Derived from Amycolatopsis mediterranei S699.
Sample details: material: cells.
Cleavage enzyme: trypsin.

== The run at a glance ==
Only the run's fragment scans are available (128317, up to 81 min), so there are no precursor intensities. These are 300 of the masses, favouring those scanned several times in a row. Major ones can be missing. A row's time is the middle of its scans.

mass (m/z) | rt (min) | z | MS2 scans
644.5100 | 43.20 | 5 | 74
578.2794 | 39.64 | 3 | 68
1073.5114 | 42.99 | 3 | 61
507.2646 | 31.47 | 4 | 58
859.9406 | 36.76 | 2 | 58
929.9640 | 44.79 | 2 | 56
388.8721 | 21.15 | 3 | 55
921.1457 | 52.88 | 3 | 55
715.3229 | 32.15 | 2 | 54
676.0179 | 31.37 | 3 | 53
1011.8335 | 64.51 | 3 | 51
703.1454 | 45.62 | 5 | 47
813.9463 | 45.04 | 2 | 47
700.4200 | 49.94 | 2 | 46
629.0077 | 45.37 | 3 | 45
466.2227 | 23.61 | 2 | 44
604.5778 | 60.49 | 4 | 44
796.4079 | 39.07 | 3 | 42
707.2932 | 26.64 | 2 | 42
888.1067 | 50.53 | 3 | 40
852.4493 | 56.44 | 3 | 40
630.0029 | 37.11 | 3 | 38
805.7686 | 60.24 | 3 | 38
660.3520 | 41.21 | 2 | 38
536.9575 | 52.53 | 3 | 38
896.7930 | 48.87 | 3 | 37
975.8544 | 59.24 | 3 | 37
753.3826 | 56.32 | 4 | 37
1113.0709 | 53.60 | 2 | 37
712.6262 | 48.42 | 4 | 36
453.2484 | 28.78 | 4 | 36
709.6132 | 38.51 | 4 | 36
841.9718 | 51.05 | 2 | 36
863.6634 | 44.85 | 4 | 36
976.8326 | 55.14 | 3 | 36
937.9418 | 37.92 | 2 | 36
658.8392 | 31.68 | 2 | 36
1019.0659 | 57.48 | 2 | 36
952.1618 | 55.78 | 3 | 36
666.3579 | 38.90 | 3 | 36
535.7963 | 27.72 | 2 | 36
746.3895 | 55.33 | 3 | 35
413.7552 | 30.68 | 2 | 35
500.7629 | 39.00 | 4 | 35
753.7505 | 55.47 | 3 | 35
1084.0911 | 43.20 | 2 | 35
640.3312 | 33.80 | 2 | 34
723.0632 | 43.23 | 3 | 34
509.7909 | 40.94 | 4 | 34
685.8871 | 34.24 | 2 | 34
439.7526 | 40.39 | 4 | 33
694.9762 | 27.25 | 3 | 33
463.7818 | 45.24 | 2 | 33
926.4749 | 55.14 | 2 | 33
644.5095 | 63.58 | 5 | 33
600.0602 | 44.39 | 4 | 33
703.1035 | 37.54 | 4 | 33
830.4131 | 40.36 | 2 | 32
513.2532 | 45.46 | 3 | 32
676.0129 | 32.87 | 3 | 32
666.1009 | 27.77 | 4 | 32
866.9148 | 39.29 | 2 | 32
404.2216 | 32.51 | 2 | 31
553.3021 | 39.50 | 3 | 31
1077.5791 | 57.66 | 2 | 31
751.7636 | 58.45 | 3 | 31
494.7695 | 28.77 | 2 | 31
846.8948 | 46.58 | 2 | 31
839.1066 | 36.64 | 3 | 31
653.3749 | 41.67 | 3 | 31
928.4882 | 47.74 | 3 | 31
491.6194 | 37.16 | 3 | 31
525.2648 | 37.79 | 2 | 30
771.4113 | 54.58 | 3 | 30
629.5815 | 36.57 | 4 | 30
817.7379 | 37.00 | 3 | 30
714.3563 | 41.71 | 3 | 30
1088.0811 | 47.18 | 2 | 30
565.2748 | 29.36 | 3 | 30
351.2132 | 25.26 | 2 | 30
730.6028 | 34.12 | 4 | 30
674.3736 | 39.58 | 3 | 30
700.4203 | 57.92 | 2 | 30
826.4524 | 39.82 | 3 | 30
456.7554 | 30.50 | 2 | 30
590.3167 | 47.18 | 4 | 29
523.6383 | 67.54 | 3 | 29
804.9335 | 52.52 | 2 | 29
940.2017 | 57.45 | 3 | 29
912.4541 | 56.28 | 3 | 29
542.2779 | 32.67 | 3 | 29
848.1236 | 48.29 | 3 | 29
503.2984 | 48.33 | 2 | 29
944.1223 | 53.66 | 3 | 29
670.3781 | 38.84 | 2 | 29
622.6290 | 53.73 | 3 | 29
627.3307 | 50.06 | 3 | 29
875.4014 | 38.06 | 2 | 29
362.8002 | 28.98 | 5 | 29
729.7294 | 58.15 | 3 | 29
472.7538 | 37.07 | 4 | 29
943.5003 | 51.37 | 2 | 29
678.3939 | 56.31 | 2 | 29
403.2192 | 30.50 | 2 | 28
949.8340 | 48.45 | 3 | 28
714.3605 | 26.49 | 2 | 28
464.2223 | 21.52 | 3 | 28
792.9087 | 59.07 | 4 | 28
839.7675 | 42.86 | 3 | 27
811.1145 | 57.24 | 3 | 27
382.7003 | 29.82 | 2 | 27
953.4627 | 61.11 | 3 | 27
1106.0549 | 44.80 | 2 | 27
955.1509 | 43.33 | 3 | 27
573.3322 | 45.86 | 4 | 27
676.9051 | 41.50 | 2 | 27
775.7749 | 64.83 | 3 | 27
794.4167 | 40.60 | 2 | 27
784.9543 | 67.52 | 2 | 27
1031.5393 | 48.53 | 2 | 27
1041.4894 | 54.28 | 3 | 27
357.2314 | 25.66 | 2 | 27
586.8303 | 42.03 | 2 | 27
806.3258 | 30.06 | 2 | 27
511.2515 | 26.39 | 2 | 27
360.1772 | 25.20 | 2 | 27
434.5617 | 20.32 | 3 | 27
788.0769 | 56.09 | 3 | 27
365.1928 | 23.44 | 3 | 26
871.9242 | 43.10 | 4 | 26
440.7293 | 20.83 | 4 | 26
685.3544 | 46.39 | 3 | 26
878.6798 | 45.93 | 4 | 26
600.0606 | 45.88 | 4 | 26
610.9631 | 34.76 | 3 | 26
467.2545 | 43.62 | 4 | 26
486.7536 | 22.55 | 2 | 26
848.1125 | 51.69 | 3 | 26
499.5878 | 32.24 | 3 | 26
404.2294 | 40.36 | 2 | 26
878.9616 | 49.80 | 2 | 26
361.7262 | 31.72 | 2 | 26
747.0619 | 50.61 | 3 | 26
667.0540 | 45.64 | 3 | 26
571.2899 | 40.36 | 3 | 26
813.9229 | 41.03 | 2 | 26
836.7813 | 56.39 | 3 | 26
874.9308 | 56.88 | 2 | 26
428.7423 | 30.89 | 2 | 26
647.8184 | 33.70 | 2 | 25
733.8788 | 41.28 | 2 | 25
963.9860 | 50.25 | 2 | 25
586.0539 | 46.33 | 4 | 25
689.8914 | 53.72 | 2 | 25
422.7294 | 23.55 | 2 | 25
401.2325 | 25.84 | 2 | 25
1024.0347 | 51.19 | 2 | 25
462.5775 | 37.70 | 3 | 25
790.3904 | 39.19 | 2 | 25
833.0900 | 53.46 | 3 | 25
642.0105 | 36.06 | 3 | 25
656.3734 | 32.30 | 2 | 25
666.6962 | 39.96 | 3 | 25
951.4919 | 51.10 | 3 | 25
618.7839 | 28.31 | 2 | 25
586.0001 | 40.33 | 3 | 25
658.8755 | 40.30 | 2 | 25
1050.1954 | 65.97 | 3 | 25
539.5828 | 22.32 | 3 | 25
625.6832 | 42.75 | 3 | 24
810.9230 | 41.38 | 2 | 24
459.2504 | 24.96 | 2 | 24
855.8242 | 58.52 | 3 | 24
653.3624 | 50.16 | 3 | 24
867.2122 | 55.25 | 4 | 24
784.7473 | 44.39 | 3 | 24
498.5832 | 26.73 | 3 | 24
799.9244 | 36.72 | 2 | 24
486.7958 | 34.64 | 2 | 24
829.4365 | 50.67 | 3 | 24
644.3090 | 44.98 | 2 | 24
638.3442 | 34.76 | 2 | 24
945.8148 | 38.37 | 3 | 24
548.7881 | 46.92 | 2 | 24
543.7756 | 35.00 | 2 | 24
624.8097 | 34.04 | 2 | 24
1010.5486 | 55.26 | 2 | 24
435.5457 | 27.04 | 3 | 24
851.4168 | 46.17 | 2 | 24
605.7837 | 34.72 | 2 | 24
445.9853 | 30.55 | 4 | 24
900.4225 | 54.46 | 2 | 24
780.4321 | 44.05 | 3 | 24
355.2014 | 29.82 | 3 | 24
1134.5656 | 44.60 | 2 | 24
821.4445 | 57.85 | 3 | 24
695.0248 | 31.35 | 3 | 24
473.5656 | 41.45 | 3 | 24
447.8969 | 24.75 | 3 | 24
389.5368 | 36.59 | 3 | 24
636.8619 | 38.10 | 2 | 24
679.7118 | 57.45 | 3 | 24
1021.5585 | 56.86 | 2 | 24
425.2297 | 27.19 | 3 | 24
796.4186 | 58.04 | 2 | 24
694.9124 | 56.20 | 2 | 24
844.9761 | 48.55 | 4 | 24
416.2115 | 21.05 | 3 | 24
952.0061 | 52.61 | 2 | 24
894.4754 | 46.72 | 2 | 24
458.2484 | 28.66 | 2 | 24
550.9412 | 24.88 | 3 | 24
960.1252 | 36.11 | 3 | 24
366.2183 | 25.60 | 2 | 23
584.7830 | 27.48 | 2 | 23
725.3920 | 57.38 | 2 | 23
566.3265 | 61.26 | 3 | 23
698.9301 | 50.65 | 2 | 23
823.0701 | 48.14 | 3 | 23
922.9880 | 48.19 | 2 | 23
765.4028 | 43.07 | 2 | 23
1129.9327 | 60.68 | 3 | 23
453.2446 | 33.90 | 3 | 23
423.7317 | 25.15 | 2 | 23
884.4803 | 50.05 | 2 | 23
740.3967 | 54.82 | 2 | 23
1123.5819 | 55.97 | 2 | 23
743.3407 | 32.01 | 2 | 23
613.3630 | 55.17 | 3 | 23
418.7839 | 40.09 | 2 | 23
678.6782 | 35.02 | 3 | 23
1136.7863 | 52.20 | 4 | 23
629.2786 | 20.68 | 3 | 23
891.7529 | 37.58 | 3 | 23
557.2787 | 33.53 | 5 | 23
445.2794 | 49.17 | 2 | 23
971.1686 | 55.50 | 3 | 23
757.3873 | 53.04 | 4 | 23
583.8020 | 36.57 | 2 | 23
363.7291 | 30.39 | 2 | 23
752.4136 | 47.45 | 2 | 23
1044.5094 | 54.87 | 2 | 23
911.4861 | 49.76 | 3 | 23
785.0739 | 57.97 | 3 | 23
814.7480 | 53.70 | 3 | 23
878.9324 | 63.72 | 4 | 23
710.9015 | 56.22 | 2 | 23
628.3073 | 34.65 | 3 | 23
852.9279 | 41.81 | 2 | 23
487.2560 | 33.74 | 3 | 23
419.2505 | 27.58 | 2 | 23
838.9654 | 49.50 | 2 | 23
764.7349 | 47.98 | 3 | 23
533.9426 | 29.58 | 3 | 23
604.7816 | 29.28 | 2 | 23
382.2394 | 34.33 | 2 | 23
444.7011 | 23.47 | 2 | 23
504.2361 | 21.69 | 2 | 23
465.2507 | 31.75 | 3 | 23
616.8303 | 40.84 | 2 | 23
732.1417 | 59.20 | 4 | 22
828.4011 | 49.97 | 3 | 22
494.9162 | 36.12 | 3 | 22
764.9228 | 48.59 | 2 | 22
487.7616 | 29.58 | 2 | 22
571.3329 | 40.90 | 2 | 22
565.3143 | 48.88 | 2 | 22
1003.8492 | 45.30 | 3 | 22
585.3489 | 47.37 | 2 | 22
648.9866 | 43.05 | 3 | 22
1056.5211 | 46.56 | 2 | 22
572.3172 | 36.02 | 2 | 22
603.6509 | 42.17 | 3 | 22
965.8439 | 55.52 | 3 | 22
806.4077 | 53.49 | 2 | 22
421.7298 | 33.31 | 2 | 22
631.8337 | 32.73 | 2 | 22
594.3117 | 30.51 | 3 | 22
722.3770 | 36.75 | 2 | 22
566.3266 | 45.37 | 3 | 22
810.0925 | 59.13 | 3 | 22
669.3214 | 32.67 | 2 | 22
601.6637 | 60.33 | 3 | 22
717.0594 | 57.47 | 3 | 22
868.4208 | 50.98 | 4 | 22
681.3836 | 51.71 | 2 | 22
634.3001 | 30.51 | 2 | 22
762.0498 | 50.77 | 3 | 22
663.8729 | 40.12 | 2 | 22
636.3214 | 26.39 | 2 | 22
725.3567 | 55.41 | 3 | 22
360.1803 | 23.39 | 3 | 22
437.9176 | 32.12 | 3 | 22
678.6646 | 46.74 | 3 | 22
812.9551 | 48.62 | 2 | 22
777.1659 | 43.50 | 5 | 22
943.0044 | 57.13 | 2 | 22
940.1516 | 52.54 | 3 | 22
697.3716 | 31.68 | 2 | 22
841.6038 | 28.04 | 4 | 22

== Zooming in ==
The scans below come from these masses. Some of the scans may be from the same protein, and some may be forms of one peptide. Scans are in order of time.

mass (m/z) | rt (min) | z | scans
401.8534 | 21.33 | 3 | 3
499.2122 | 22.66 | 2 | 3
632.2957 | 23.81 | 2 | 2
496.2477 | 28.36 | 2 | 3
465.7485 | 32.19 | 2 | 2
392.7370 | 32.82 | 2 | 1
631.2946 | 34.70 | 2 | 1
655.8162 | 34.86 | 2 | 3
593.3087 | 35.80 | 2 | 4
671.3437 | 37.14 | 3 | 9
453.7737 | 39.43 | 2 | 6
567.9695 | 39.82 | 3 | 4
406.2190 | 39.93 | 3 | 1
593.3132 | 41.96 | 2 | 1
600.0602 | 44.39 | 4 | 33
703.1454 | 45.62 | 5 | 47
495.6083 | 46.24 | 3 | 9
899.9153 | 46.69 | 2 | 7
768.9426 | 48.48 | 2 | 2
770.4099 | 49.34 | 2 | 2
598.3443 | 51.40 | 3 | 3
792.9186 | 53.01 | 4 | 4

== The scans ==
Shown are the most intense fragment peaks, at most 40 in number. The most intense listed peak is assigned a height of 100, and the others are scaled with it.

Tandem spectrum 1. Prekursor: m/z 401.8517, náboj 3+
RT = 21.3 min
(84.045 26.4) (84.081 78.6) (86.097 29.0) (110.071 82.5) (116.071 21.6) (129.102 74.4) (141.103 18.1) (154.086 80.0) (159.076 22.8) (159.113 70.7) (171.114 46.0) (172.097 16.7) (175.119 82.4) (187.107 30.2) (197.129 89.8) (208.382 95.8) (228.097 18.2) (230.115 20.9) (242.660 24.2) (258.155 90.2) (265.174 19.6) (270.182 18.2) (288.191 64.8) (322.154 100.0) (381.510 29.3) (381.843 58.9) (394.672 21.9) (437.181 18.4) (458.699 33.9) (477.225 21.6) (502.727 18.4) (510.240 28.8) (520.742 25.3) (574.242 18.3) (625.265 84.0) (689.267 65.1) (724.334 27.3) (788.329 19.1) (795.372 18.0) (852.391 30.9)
Likeliest peptide: VSTGAVDHDM(+15.99)R
Conf.: 99%
Protein: Haloacid dehalogenase (RAM_01120, A0A9R0NQD8)
Identified fragments: 110.071 is Imm-H, 159.113 is a2, 175.119 is y1, 187.107 is b2, 230.115 is internal TGA, 258.155 is y2-64, 322.154 is y2, 394.672 is y6^2, 437.181 is y3, 458.699 is y8^2, 510.240 is y4-64, 574.242 is y4, 625.265 is y5-64, 689.267 is y5, 724.334 is y6-64, 788.329 is y6, 795.372 is y7-64, 852.391 is y8-64

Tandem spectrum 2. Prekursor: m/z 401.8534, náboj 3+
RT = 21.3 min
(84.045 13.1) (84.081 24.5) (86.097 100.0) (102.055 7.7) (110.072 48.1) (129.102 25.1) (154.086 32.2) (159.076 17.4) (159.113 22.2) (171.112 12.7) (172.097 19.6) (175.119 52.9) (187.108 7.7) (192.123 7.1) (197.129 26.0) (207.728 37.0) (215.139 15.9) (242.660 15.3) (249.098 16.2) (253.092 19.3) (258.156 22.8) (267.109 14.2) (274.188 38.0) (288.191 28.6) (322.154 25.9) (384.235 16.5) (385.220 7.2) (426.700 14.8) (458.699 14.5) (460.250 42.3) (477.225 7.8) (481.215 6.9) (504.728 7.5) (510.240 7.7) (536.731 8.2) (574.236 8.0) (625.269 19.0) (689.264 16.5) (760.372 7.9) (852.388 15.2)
The same precursor as scan 1 and at about the same time. Shared peaks include scan 1's b2, y1, y2, y4, y5 and y8^2.
Likeliest peptide: VSTGAVDHDM(+15.99)R
Conf.: 99%
Protein: Haloacid dehalogenase (RAM_01120, A0A9R0NQD8)
Identified fragments: 110.072 is Imm-H, 159.113 is a2, 175.119 is y1, 187.108 is b2, 258.156 is y2-64, 322.154 is y2, 426.700 is y8-64^2, 458.699 is y8^2, 510.240 is y4-64, 574.236 is y4, 625.269 is y5-64, 689.264 is y5, 852.388 is y8-64

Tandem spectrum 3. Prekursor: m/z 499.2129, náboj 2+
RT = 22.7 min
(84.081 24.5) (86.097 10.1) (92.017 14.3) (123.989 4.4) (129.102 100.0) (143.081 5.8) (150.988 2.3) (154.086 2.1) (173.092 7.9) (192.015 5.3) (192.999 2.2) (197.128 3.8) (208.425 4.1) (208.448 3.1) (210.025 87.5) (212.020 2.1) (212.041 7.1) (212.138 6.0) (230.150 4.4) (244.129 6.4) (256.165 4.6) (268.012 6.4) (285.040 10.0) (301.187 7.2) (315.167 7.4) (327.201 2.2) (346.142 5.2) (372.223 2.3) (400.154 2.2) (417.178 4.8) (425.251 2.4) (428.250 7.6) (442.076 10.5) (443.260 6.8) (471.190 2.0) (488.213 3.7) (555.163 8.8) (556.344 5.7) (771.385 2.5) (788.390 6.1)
Likeliest peptide: no peptide assigned

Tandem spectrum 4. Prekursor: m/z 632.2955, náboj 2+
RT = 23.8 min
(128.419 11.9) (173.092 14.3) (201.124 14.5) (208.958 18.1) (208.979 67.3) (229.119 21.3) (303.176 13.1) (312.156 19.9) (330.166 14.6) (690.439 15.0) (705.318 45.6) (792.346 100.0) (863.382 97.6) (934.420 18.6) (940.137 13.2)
Likeliest peptide: LDTAASSDAEQR
Conf.: 99%
Protein: Two-component system histidine kinase (RAM_35310, A0A9R0P3F8)
Identified fragments: 173.092 is internal TA, 201.124 is a2, 229.119 is b2, 303.176 is y2, 312.156 is b3-18, 330.166 is b3, 705.318 is y6, 792.346 is y7, 863.382 is y8, 934.420 is y9

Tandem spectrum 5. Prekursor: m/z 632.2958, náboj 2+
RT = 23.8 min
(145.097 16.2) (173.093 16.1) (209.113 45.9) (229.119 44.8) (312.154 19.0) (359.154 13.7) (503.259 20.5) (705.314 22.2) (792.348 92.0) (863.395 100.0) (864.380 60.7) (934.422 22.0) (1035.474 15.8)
The same precursor as scan 4 and at about the same time. The peaks in common include that scan's b2, y6, y7, y8 and y9.
Likeliest peptide: LDTAASSDAEQR
Conf.: 99%
Protein: Two-component system histidine kinase (RAM_35310, A0A9R0P3F8)
Identified fragments: 145.097 is internal TA-28, 173.093 is internal TA, 229.119 is b2, 312.154 is b3-18, 503.259 is y4, 705.314 is y6, 792.348 is y7, 863.395 is y8, 934.422 is y9, 1035.474 is y10

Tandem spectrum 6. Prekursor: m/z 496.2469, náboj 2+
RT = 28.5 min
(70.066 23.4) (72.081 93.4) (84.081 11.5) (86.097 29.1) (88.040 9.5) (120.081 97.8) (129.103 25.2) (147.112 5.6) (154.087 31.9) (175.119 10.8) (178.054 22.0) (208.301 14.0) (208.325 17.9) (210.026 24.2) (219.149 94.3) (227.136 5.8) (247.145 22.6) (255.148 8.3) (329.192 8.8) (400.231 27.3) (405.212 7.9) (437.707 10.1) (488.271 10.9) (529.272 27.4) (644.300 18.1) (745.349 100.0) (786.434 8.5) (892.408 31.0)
Likeliest peptide: VFTDEAGPR
Conf.: 99%
Protein: Non-ribosomal peptide synthetase (RAM_32020, A0A9R0P1Z2)
Identified fragments: 70.066 is Imm-P, 72.081 is Imm-V, 88.040 is Imm-D, 120.081 is Imm-F, 175.119 is y1, 219.149 is a2, 247.145 is b2, 255.148 is y2-17, 329.192 is y3, 400.231 is y4, 437.707 is y8-18^2, 529.272 is y5, 644.300 is y6, 745.349 is y7, 892.408 is y8

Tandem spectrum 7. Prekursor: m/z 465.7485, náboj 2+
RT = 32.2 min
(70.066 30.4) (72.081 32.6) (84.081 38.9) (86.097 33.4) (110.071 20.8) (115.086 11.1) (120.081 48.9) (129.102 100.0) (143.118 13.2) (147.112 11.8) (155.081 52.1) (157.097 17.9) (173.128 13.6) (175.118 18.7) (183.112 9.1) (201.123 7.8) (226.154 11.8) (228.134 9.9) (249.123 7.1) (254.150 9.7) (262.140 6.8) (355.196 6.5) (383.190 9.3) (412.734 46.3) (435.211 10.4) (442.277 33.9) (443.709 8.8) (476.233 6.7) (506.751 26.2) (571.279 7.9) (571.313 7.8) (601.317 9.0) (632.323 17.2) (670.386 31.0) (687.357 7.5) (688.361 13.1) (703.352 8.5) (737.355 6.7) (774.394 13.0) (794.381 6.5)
Likeliest peptide: GVAAGVDVDK
Conf.: 99%
Protein: Non-ribosomal peptide synthetase (RAM_32020, A0A9R0P1Z2)
Identified fragments: 72.081 is Imm-V, 84.081 is Imm-K-17, 129.102 is a2, 147.112 is y1, 157.097 is b2, 228.134 is b3, 262.140 is y2, 476.233 is y4, 632.323 is y6, 703.352 is y7, 774.394 is y8

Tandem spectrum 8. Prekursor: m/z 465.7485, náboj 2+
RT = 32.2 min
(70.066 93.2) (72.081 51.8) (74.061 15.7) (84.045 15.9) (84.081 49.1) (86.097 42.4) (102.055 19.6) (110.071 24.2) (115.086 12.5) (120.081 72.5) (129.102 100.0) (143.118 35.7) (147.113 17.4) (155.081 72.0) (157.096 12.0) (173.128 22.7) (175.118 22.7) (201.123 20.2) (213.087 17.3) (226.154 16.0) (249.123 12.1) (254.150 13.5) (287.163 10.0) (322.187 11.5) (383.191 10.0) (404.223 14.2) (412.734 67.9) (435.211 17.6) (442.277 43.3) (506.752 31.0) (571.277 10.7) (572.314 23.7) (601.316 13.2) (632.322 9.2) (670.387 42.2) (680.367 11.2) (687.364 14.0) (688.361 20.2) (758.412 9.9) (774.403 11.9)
The same precursor as scan 7 and at about the same time. The peaks in common include scan 7's b2, y1, y6 and y8.
Likeliest peptide: GVAAGVDVDK
Conf.: 90%
Protein: Non-ribosomal peptide synthetase (RAM_32020, A0A9R0P1Z2)
Identified fragments: 72.081 is Imm-V, 84.081 is Imm-K-17, 129.102 is a2, 147.113 is y1, 157.096 is b2, 632.322 is y6, 774.403 is y8

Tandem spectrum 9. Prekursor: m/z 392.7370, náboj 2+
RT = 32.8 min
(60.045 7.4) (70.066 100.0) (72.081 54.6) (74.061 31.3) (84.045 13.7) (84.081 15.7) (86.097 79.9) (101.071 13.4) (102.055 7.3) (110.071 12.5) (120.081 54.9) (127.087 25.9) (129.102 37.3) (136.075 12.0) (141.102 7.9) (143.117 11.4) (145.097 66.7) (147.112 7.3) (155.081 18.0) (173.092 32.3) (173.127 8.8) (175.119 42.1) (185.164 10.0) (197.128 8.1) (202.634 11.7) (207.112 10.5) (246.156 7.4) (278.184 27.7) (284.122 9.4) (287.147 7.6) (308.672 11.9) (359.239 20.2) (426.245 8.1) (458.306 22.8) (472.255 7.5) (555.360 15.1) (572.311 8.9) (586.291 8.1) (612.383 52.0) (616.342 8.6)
Likeliest peptide: TAGPVLAR
Conf.: 99%
Protein: MarR family transcriptional regulator (RAM_22095, A0A9R0U9K6)
Identified fragments: 70.066 is Imm-P, 72.081 is Imm-V, 74.061 is a1, 86.097 is Imm-L/I, 145.097 is a2, 155.081 is b2-18, 173.092 is b2, 175.119 is y1, 197.128 is internal PV, 246.156 is y2, 278.184 is y5^2, 359.239 is y3, 458.306 is y4, 555.360 is y5, 612.383 is y6

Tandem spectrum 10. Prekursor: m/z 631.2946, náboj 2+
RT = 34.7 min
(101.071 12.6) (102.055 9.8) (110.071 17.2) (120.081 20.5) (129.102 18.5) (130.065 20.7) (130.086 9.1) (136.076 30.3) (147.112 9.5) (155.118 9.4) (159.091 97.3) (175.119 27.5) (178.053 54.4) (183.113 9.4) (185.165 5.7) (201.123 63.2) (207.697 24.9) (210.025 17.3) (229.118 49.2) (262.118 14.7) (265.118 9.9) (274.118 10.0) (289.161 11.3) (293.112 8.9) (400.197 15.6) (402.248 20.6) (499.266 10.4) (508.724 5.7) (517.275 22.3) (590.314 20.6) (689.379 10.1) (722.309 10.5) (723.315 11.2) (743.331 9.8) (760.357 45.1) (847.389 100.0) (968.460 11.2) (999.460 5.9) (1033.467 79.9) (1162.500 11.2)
Likeliest peptide: VEWSQDDLNR
Conf.: 99%
Protein: Alpha/beta hydrolase (RAM_10295, A0A9R0NTW2)
Identified fragments: 101.071 is Imm-Q, 102.055 is Imm-E, 159.091 is Imm-W, 175.119 is y1, 201.123 is a2, 229.118 is b2, 274.118 is internal WS, 289.161 is y2, 402.248 is y3, 499.266 is y4-18, 508.724 is y8-17^2, 517.275 is y4, 743.331 is y6-17, 760.357 is y6, 847.389 is y7, 1033.467 is y8, 1162.500 is y9

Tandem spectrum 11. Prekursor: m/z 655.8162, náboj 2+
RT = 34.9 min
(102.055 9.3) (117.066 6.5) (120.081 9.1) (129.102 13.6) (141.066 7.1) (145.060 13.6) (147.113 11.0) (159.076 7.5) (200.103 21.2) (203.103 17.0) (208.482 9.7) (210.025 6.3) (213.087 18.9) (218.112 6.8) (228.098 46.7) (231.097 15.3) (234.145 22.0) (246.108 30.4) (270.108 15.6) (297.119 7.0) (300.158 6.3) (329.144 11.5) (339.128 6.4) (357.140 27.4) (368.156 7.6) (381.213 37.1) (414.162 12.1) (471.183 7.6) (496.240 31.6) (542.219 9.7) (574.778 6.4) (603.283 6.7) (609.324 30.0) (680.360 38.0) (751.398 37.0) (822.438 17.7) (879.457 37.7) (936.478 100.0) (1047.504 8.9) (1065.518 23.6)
Likeliest peptide: SGTEGGAAALDFSK
Conf.: 99%
Protein: S-adenosyl methyltransferase (RAM_34780, A0A9R0UBV2)
Identified fragments: 102.055 is Imm-E, 117.066 is a2, 120.081 is Imm-F, 129.102 is y1-18, 141.066 is internal GT-18, 145.060 is b2, 147.113 is y1, 159.076 is internal GT, 200.103 is internal GAA, 203.103 is internal TE-28, 213.087 is internal TE-18, 218.112 is a3, 228.098 is b3-18, 231.097 is internal TE, 234.145 is y2, 246.108 is b3, 300.158 is internal ALD, 357.140 is b4-18, 381.213 is y3, 414.162 is b5-18, 471.183 is b6-18, 496.240 is y4, 542.219 is b7-18, 574.778 is y12-18^2, 609.324 is y5, 680.360 is y6, 751.398 is y7, 822.438 is y8, 879.457 is y9, 936.478 is y10, 1047.504 is y11-18, 1065.518 is y11

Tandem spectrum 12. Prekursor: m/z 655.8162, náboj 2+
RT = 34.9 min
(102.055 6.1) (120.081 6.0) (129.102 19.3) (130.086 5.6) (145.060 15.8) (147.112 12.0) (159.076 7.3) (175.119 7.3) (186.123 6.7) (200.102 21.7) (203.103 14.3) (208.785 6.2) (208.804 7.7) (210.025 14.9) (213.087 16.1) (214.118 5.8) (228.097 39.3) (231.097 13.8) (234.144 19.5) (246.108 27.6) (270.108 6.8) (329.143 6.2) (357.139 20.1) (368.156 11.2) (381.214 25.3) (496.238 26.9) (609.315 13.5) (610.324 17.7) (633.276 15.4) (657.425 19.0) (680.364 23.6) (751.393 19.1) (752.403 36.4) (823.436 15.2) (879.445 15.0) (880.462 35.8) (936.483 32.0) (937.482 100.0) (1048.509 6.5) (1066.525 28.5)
The same precursor as scan 11 and at about the same time. Shared peaks include scan 11's y2, y3, y4, y5, y6, y7, y9 and y10.
Likeliest peptide: SGTEGGAAALDFSK
Conf.: 99%
Protein: S-adenosyl methyltransferase (RAM_34780, A0A9R0UBV2)
Identified fragments: 102.055 is Imm-E, 120.081 is Imm-F, 129.102 is y1-18, 130.086 is y1-17, 145.060 is b2, 147.112 is y1, 159.076 is internal GT, 200.102 is internal GAA, 203.103 is internal TE-28, 213.087 is internal TE-18, 214.118 is internal AAA, 228.097 is b3-18, 231.097 is internal TE, 234.144 is y2, 246.108 is b3, 357.139 is b4-18, 381.214 is y3, 496.238 is y4, 609.315 is y5, 680.364 is y6, 751.393 is y7, 879.445 is y9, 936.483 is y10, 1048.509 is y11-17

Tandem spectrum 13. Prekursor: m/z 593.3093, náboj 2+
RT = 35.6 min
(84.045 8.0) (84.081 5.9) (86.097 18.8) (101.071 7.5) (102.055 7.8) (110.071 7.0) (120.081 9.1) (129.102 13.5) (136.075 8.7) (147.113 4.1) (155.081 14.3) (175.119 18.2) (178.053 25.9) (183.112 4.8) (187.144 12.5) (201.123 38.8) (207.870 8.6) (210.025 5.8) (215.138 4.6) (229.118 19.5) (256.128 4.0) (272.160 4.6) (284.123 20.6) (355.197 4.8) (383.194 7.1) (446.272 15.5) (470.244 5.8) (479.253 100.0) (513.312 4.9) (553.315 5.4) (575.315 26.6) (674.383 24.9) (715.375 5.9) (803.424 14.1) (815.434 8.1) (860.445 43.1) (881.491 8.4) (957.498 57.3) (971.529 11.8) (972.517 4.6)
Likeliest peptide: VEPGEVESALR
Conf.: 99%
Protein: Non-ribosomal peptide synthetase (RAM_32020, A0A9R0P1Z2)
Identified fragments: 84.045 is Imm-E-18, 86.097 is Imm-L/I, 102.055 is Imm-E, 155.081 is internal PG, 175.119 is y1, 201.123 is a2, 229.118 is b2, 272.160 is internal SAL, 284.123 is internal EPG, 355.197 is a4, 383.194 is b4, 446.272 is y4, 470.244 is y9-18^2, 479.253 is y9^2, 575.315 is y5, 674.383 is y6, 803.424 is y7, 860.445 is y8, 957.498 is y9

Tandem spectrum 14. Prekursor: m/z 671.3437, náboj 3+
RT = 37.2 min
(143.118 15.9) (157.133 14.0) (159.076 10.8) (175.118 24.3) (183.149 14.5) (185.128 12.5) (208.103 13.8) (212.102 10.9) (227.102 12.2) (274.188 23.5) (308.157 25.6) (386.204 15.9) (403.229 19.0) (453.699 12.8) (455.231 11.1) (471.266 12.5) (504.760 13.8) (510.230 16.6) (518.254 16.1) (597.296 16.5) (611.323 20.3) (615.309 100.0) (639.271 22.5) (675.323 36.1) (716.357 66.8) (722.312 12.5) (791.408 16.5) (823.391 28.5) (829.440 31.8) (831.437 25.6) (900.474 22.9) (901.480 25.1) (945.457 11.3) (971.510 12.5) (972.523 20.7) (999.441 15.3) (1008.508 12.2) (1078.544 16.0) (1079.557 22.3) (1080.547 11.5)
Likeliest peptide: no reliable match

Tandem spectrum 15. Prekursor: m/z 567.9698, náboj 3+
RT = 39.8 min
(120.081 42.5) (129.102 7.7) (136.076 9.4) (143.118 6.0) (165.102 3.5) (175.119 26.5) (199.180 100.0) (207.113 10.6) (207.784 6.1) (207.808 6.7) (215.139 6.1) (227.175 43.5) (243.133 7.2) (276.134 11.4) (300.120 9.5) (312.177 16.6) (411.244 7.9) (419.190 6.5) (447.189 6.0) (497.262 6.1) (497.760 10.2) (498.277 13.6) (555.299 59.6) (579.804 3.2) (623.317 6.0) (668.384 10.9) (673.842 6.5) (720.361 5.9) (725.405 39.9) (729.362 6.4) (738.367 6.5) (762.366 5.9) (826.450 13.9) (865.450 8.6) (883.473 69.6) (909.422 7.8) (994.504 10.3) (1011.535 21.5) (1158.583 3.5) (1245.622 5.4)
Likeliest peptide: LLETSFQGTGLGSVHR
Conf.: 99%
Protein: S-adenosyl methyltransferase (RAM_34780, A0A9R0UBV2)
Identified fragments: 120.081 is Imm-F, 175.119 is y1, 199.180 is a2, 215.139 is internal LE-28, 227.175 is b2, 243.133 is internal LE, 276.134 is internal FQ, 312.177 is y2, 411.244 is y3, 497.262 is y10-18^2, 497.760 is y10-17^2, 498.277 is y4, 555.299 is y5, 579.804 is y11^2, 623.317 is y12^2, 668.384 is y6, 673.842 is y13^2, 725.405 is y7, 729.362 is y14-18^2, 738.367 is y14^2, 826.450 is y8, 883.473 is y9, 994.504 is y10-17, 1011.535 is y10, 1245.622 is y12

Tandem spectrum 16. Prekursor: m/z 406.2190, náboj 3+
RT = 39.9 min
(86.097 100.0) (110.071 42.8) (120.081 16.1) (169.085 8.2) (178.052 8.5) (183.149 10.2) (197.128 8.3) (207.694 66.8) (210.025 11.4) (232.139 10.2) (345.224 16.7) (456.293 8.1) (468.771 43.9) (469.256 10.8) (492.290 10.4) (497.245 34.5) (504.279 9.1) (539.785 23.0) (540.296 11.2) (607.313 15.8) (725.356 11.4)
Likeliest peptide: RPGGELDFLGR
Conf.: 99%
Protein: Non-ribosomal peptide synthetase (RAM_32020, A0A9R0P1Z2)
Identified fragments: 86.097 is Imm-L/I, 120.081 is Imm-F, 232.139 is y2, 345.224 is y3, 492.290 is y4, 497.245 is b5, 607.313 is y5, 725.356 is b7

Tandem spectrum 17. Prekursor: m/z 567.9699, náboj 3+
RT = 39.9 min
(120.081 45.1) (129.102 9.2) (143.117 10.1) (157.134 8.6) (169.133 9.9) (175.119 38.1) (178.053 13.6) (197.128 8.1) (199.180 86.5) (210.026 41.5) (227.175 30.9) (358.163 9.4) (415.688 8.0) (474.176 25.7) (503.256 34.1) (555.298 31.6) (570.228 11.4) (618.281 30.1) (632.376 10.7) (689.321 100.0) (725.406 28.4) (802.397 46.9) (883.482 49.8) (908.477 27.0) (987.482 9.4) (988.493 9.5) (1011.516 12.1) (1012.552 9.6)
The same precursor as scan 15 and at about the same time. Shared peaks include that scan's b2, y1, y5, y7 and y9.
Likeliest peptide: LLETSFQGTGLGSVHR
Conf.: 90%
Protein: S-adenosyl methyltransferase (RAM_34780, A0A9R0UBV2)
Identified fragments: 120.081 is Imm-F, 175.119 is y1, 199.180 is a2, 227.175 is b2, 555.298 is y5, 725.406 is y7, 802.397 is b7-17, 883.482 is y9

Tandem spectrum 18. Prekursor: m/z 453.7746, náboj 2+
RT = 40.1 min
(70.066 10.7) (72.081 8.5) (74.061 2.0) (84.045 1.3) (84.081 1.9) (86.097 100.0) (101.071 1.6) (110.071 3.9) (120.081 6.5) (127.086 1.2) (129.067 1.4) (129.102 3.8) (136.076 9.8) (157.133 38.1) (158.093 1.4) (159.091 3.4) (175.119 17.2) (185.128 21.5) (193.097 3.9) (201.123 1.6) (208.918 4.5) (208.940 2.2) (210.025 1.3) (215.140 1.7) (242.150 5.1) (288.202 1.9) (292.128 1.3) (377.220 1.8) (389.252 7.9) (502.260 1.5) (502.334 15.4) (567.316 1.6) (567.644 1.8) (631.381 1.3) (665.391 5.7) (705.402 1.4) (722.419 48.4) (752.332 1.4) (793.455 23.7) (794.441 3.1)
Likeliest peptide: LAGYLTLR
Conf.: 99%
Protein: Non-ribosomal peptide synthetase (RAM_32020, A0A9R0P1Z2)
Identified fragments: 74.061 is Imm-T, 86.097 is Imm-L/I, 101.071 is internal AG-28, 129.067 is internal AG, 136.076 is Imm-Y, 157.133 is a2, 158.093 is y1-17, 175.119 is y1, 185.128 is b2, 215.140 is internal LT, 242.150 is b3, 288.202 is y2, 292.128 is internal AGY, 389.252 is y3, 502.334 is y4, 665.391 is y5, 722.419 is y6, 793.455 is y7

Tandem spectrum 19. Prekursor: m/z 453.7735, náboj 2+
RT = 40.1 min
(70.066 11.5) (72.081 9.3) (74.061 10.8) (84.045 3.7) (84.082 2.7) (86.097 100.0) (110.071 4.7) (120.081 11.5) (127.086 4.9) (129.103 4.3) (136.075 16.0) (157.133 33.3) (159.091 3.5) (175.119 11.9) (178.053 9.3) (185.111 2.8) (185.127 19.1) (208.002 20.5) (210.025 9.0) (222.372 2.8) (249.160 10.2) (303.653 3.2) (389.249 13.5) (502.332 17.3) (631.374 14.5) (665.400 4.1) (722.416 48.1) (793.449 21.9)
Same precursor as scan 18 and at about the same time. The peaks in common include scan 18's b2, y1, y3, y4, y5, y6 and y7.
Likeliest peptide: LAGYLTLR
Conf.: 99%
Protein: Non-ribosomal peptide synthetase (RAM_32020, A0A9R0P1Z2)
Identified fragments: 74.061 is Imm-T, 86.097 is Imm-L/I, 136.075 is Imm-Y, 157.133 is a2, 175.119 is y1, 185.127 is b2, 389.249 is y3, 502.332 is y4, 665.400 is y5, 722.416 is y6, 793.449 is y7

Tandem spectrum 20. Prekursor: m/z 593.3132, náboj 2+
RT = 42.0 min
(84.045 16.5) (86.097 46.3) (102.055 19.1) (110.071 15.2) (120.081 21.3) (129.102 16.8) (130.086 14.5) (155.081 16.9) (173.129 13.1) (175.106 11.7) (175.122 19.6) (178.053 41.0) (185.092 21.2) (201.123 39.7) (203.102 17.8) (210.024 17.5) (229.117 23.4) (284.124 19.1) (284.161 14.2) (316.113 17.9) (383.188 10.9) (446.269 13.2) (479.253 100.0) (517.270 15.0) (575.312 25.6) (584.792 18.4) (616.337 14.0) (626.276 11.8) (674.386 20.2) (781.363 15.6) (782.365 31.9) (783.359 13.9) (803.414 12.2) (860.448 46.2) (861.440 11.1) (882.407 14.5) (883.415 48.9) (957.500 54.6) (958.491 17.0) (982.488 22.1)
Same precursor as scan 13, but 6 min later. Shared peaks include that scan's y1, y4, y5, y6, y7, y8, y9 and y9^2.
Likeliest peptide: VEPGEVESALR
Conf.: 90%
Protein: Non-ribosomal peptide synthetase (RAM_32020, A0A9R0P1Z2)
Identified fragments: 84.045 is Imm-E-18, 86.097 is Imm-L/I, 102.055 is Imm-E, 155.081 is internal PG, 175.122 is y1, 201.123 is a2, 229.117 is b2, 284.124 is internal EPG, 383.188 is b4, 446.269 is y4, 479.253 is y9^2, 575.312 is y5, 584.792 is precursor-17^2, 674.386 is y6, 803.414 is y7, 860.448 is y8, 957.500 is y9

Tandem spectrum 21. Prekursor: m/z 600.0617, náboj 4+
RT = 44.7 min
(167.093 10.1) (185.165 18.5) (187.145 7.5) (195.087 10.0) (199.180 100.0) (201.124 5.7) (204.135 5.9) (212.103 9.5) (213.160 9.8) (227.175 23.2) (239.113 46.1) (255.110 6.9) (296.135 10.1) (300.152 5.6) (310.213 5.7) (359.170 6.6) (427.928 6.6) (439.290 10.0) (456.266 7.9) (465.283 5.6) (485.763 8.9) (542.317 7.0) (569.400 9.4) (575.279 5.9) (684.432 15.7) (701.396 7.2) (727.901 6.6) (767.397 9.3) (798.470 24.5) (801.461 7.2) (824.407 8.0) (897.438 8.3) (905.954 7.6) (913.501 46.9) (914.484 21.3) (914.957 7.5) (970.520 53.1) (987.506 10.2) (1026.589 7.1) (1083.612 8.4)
Likeliest peptide: no peptide assigned

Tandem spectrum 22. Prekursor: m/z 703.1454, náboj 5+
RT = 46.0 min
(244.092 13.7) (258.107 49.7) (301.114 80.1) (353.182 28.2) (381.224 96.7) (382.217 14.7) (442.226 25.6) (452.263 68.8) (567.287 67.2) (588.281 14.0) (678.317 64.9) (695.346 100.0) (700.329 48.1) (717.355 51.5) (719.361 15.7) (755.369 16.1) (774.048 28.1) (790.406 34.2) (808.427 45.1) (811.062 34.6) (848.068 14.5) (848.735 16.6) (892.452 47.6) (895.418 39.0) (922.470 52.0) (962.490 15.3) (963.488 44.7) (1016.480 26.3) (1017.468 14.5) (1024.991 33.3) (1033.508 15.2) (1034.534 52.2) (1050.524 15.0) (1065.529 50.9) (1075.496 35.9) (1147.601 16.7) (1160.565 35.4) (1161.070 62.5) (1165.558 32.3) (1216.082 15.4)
Likeliest peptide: unassigned

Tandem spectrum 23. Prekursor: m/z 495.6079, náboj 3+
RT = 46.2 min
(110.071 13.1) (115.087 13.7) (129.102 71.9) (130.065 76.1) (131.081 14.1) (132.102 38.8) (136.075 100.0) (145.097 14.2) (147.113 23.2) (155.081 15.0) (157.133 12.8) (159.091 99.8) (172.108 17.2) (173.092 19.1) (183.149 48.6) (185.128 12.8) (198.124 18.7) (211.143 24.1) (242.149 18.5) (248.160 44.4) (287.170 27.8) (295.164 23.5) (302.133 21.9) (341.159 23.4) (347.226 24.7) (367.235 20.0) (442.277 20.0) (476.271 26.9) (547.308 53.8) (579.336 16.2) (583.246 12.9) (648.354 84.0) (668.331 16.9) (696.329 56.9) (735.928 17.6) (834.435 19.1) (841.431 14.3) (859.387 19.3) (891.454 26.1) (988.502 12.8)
Likeliest peptide: none found

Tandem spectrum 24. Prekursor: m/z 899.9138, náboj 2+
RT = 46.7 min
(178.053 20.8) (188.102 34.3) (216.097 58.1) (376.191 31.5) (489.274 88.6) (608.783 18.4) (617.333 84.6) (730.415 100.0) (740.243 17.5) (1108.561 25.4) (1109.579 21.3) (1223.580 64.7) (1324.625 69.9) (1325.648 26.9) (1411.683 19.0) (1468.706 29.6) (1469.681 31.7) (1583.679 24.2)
Likeliest peptide: unassigned

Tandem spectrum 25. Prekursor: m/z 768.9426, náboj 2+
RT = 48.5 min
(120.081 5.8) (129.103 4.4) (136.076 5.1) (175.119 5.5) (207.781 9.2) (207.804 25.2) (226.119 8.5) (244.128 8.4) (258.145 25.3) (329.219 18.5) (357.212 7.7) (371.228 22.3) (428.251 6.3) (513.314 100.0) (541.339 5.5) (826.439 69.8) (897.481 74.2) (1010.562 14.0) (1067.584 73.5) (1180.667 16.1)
Likeliest peptide: VSGLLGIAPTDPAGLR
Conf.: 99%
Protein: Alpha/beta hydrolase (RAM_10295, A0A9R0NTW2)
Identified fragments: 175.119 is y1, 226.119 is b3-18, 244.128 is b3, 258.145 is internal SGL, 329.219 is a4, 357.212 is b4, 371.228 is internal SGLL, 513.314 is y5, 826.439 is y8, 897.481 is y9, 1010.562 is y10, 1067.584 is y11, 1180.667 is y12

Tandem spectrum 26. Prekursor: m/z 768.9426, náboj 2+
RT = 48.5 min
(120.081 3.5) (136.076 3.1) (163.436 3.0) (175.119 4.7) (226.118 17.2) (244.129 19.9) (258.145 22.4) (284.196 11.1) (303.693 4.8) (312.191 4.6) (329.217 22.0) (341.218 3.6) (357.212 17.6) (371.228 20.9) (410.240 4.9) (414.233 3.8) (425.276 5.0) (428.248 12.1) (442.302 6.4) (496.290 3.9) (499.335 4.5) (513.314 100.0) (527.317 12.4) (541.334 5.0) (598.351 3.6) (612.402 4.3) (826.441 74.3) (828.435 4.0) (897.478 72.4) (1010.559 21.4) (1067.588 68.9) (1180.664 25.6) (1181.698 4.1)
Same precursor as scan 25 and at about the same time. Shared peaks include scan 25's b4, y1, y5, y8, y9, y10, y11 and y12.
Likeliest peptide: VSGLLGIAPTDPAGLR
Conf.: 99%
Protein: Alpha/beta hydrolase (RAM_10295, A0A9R0NTW2)
Identified fragments: 175.119 is y1, 226.118 is b3-18, 244.129 is b3, 258.145 is internal SGL, 284.196 is internal GLL, 329.217 is a4, 341.218 is internal GLLG, 357.212 is b4, 371.228 is internal SGLL, 496.290 is y5-17, 513.314 is y5, 527.317 is b6, 826.441 is y8, 897.478 is y9, 1010.559 is y10, 1067.588 is y11, 1180.664 is y12

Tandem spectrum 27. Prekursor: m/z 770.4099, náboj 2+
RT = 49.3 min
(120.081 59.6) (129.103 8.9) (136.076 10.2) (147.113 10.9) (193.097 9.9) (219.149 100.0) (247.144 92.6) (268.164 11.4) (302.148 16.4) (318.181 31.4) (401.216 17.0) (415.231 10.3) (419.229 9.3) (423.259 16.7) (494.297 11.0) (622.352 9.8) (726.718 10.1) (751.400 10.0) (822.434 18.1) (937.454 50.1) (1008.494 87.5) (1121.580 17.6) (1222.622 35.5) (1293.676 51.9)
Likeliest peptide: VFATLADAEQAYLK
Conf.: 99%
Protein: Alpha/beta hydrolase (RAM_10295, A0A9R0NTW2)
Identified fragments: 120.081 is Imm-F, 129.103 is y1-18, 136.076 is Imm-Y, 147.113 is y1, 219.149 is a2, 247.144 is b2, 318.181 is b3, 401.216 is b4-18, 419.229 is b4, 423.259 is y3, 494.297 is y4, 622.352 is y5, 751.400 is y6, 822.434 is y7, 937.454 is y8, 1008.494 is y9, 1121.580 is y10, 1222.622 is y11, 1293.676 is y12

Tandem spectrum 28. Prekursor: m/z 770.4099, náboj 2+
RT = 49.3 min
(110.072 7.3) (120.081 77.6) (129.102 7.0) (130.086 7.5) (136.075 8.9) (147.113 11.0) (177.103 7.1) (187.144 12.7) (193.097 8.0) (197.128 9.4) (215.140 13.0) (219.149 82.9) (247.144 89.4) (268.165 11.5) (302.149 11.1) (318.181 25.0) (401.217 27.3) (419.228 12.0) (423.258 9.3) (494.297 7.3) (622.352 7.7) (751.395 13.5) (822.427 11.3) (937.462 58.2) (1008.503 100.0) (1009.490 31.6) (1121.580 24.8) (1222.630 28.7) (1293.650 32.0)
Same precursor as scan 27 and at about the same time. The peaks in common include scan 27's y5, y6, y7, y8, y9, y10, y11 and y12.
Likeliest peptide: VFATLADAEQAYLK
Conf.: 99%
Protein: Alpha/beta hydrolase (RAM_10295, A0A9R0NTW2)
Identified fragments: 120.081 is Imm-F, 129.102 is y1-18, 130.086 is y1-17, 136.075 is Imm-Y, 147.113 is y1, 187.144 is internal TL-28, 197.128 is internal TL-18, 215.140 is internal TL, 219.149 is a2, 247.144 is b2, 318.181 is b3, 401.217 is b4-18, 419.228 is b4, 423.258 is y3, 494.297 is y4, 622.352 is y5, 751.395 is y6, 822.427 is y7, 937.462 is y8, 1008.503 is y9, 1121.580 is y10, 1222.630 is y11, 1293.650 is y12

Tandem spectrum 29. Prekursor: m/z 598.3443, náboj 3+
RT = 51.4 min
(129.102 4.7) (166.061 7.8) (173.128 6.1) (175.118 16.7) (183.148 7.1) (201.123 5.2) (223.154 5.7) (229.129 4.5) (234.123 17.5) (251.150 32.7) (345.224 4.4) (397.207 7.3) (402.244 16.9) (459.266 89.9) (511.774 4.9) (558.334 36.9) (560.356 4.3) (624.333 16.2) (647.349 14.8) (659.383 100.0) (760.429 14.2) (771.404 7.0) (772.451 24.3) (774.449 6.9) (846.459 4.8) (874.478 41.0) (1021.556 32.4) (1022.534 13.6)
Likeliest peptide: LHPLGELNFLTVGGVAR
Conf.: 90%
Protein: S-adenosyl methyltransferase (RAM_34780, A0A9R0UBV2)
Identified fragments: 173.128 is internal TV-28, 175.118 is y1, 201.123 is internal TV, 223.154 is a2, 229.129 is y2-17, 251.150 is b2, 345.224 is y3, 397.207 is internal PLGE, 402.244 is y4, 459.266 is y5, 558.334 is y6, 624.333 is internal PLGELN, 647.349 is b6, 659.383 is y7, 760.429 is b7, 874.478 is b8, 1021.556 is b9

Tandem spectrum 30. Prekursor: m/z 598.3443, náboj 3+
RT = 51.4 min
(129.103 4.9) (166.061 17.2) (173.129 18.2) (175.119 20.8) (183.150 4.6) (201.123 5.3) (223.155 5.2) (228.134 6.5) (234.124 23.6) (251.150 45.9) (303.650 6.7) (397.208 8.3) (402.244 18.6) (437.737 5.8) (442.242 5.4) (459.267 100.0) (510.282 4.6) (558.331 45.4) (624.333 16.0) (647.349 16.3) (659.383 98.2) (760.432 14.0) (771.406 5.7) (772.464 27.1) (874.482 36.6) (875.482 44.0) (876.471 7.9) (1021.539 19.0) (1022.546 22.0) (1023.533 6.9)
The same precursor as scan 29 and at about the same time. Shared peaks include that scan's b7, b8, b9, y1, y4, y5, y6 and y7.
Likeliest peptide: LHPLGELNFLTVGGVAR
Conf.: 90%
Protein: S-adenosyl methyltransferase (RAM_34780, A0A9R0UBV2)
Identified fragments: 173.129 is internal TV-28, 175.119 is y1, 201.123 is internal TV, 223.155 is a2, 228.134 is internal LN, 251.150 is b2, 397.208 is internal PLGE, 402.244 is y4, 437.737 is b8^2, 442.242 is y5-17, 459.267 is y5, 558.331 is y6, 624.333 is internal PLGELN, 647.349 is b6, 659.383 is y7, 760.432 is b7, 772.464 is y8, 874.482 is b8, 1021.539 is b9, 1022.546 is b9 isotope

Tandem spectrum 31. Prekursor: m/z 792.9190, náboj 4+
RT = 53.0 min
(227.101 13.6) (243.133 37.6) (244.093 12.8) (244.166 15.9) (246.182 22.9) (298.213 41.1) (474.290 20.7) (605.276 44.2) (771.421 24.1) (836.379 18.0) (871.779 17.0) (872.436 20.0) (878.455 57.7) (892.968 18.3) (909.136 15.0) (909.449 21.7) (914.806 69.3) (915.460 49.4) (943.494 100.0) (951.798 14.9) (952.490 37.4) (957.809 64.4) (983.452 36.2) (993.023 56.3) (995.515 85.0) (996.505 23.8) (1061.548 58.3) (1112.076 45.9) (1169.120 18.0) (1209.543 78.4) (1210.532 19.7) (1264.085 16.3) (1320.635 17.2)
Likeliest peptide: ALLEENYLTHVTGADLTRPAETLADEVVK
Conf.: 90%
Protein: S-adenosyl methyltransferase (RAM_34780, A0A9R0UBV2)
Identified fragments: 243.133 is internal LE, 244.093 is internal EN, 246.182 is y2, 298.213 is b3, 474.290 is y4, 771.421 is y14^2, 871.779 is y24^3, 892.968 is y17^2, 914.806 is y25^3, 943.494 is y18^2, 957.809 is y26^3, 993.023 is y19^2, 995.515 is y27^3, 1061.548 is y20^2, 1112.076 is y21^2

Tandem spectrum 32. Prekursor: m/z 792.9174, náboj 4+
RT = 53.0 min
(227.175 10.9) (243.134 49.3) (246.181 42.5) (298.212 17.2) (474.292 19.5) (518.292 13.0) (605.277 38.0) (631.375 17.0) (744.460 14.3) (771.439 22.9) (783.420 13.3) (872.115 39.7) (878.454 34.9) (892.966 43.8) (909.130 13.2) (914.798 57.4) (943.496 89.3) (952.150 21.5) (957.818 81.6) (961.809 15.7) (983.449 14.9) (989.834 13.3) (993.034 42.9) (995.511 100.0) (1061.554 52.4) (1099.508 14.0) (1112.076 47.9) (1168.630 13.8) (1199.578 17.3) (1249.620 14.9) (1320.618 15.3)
The same precursor as scan 31 and at about the same time. Shared peaks include that scan's y17^2, y18^2, y19^2, y20^2, y21^2, y25^3, y26^3 and y27^3.
Likeliest peptide: ALLEENYLTHVTGADLTRPAETLADEVVK
Conf.: 90%
Protein: S-adenosyl methyltransferase (RAM_34780, A0A9R0UBV2)
Identified fragments: 227.175 is internal LL, 243.134 is internal LE, 246.181 is y2, 298.212 is b3, 474.292 is y4, 771.439 is y14^2, 892.966 is y17^2, 914.798 is y25^3, 943.496 is y18^2, 957.818 is y26^3, 993.034 is y19^2, 995.511 is y27^3, 1061.554 is y20^2, 1112.076 is y21^2, 1168.630 is y22^2

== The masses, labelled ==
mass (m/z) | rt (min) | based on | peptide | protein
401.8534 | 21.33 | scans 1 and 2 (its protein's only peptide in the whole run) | VSTGAVDHDM(+15.99)R | Haloacid dehalogenase (A0A9R0NQD8) (rests on one peptide)
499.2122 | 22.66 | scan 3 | not assigned | -
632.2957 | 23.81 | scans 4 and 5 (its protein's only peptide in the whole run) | LDTAASSDAEQR | Two-component system histidine kinase (A0A9R0P3F8) (rests on one peptide)
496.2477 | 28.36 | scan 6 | VFTDEAGPR | Non-ribosomal peptide synthetase (A0A9R0P1Z2)
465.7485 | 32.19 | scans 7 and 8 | GVAAGVDVDK | Non-ribosomal peptide synthetase (A0A9R0P1Z2)
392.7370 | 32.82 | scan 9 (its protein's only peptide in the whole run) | TAGPVLAR | MarR family transcriptional regulator (A0A9R0U9K6) (rests on one peptide)
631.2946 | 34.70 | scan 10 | VEWSQDDLNR | Alpha/beta hydrolase (A0A9R0NTW2)
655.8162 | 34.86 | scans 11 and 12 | SGTEGGAAALDFSK | S-adenosyl methyltransferase (A0A9R0UBV2)
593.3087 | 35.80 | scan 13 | VEPGEVESALR | Non-ribosomal peptide synthetase (A0A9R0P1Z2)
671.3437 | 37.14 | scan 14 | not assigned | -
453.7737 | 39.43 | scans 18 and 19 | LAGYLTLR | Non-ribosomal peptide synthetase (A0A9R0P1Z2)
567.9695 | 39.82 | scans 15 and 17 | LLETSFQGTGLGSVHR | S-adenosyl methyltransferase (A0A9R0UBV2)
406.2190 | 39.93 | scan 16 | RPGGELDFLGR | Non-ribosomal peptide synthetase (A0A9R0P1Z2)
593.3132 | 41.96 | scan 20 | VEPGEVESALR | Non-ribosomal peptide synthetase (A0A9R0P1Z2)
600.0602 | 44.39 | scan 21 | not assigned | -
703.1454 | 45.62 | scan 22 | not assigned | -
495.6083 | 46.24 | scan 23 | not assigned | -
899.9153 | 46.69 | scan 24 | not assigned | -
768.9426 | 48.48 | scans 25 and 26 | VSGLLGIAPTDPAGLR | Alpha/beta hydrolase (A0A9R0NTW2)
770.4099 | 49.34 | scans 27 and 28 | VFATLADAEQAYLK | Alpha/beta hydrolase (A0A9R0NTW2)
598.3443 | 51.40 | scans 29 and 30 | LHPLGELNFLTVGGVAR | S-adenosyl methyltransferase (A0A9R0UBV2)
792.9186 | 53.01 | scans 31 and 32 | ALLEENYLTHVTGADLTRPAETLADEVVK | S-adenosyl methyltransferase (A0A9R0UBV2)

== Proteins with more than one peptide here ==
- Scans 6, 7, 8, 13, 16, 18, 19 and 20: 5 peptides of Non-ribosomal peptide synthetase (RAM_32020, A0A9R0P1Z2). These scans cover residues 886-896, 908-918, 930-946 and 1080-1089 of its 1116 residues.
- Scans 10, 25, 26, 27 and 28: 3 peptides of Alpha/beta hydrolase (RAM_10295, A0A9R0NTW2). These scans cover residues 110-119 and 130-159 of its 242 residues.
- Scans 11, 12, 15, 17, 29, 30, 31 and 32: 4 peptides of S-adenosyl methyltransferase (RAM_34780, A0A9R0UBV2). These scans cover residues 8-21, 123-151, 214-229 and 261-277 of its 279 residues.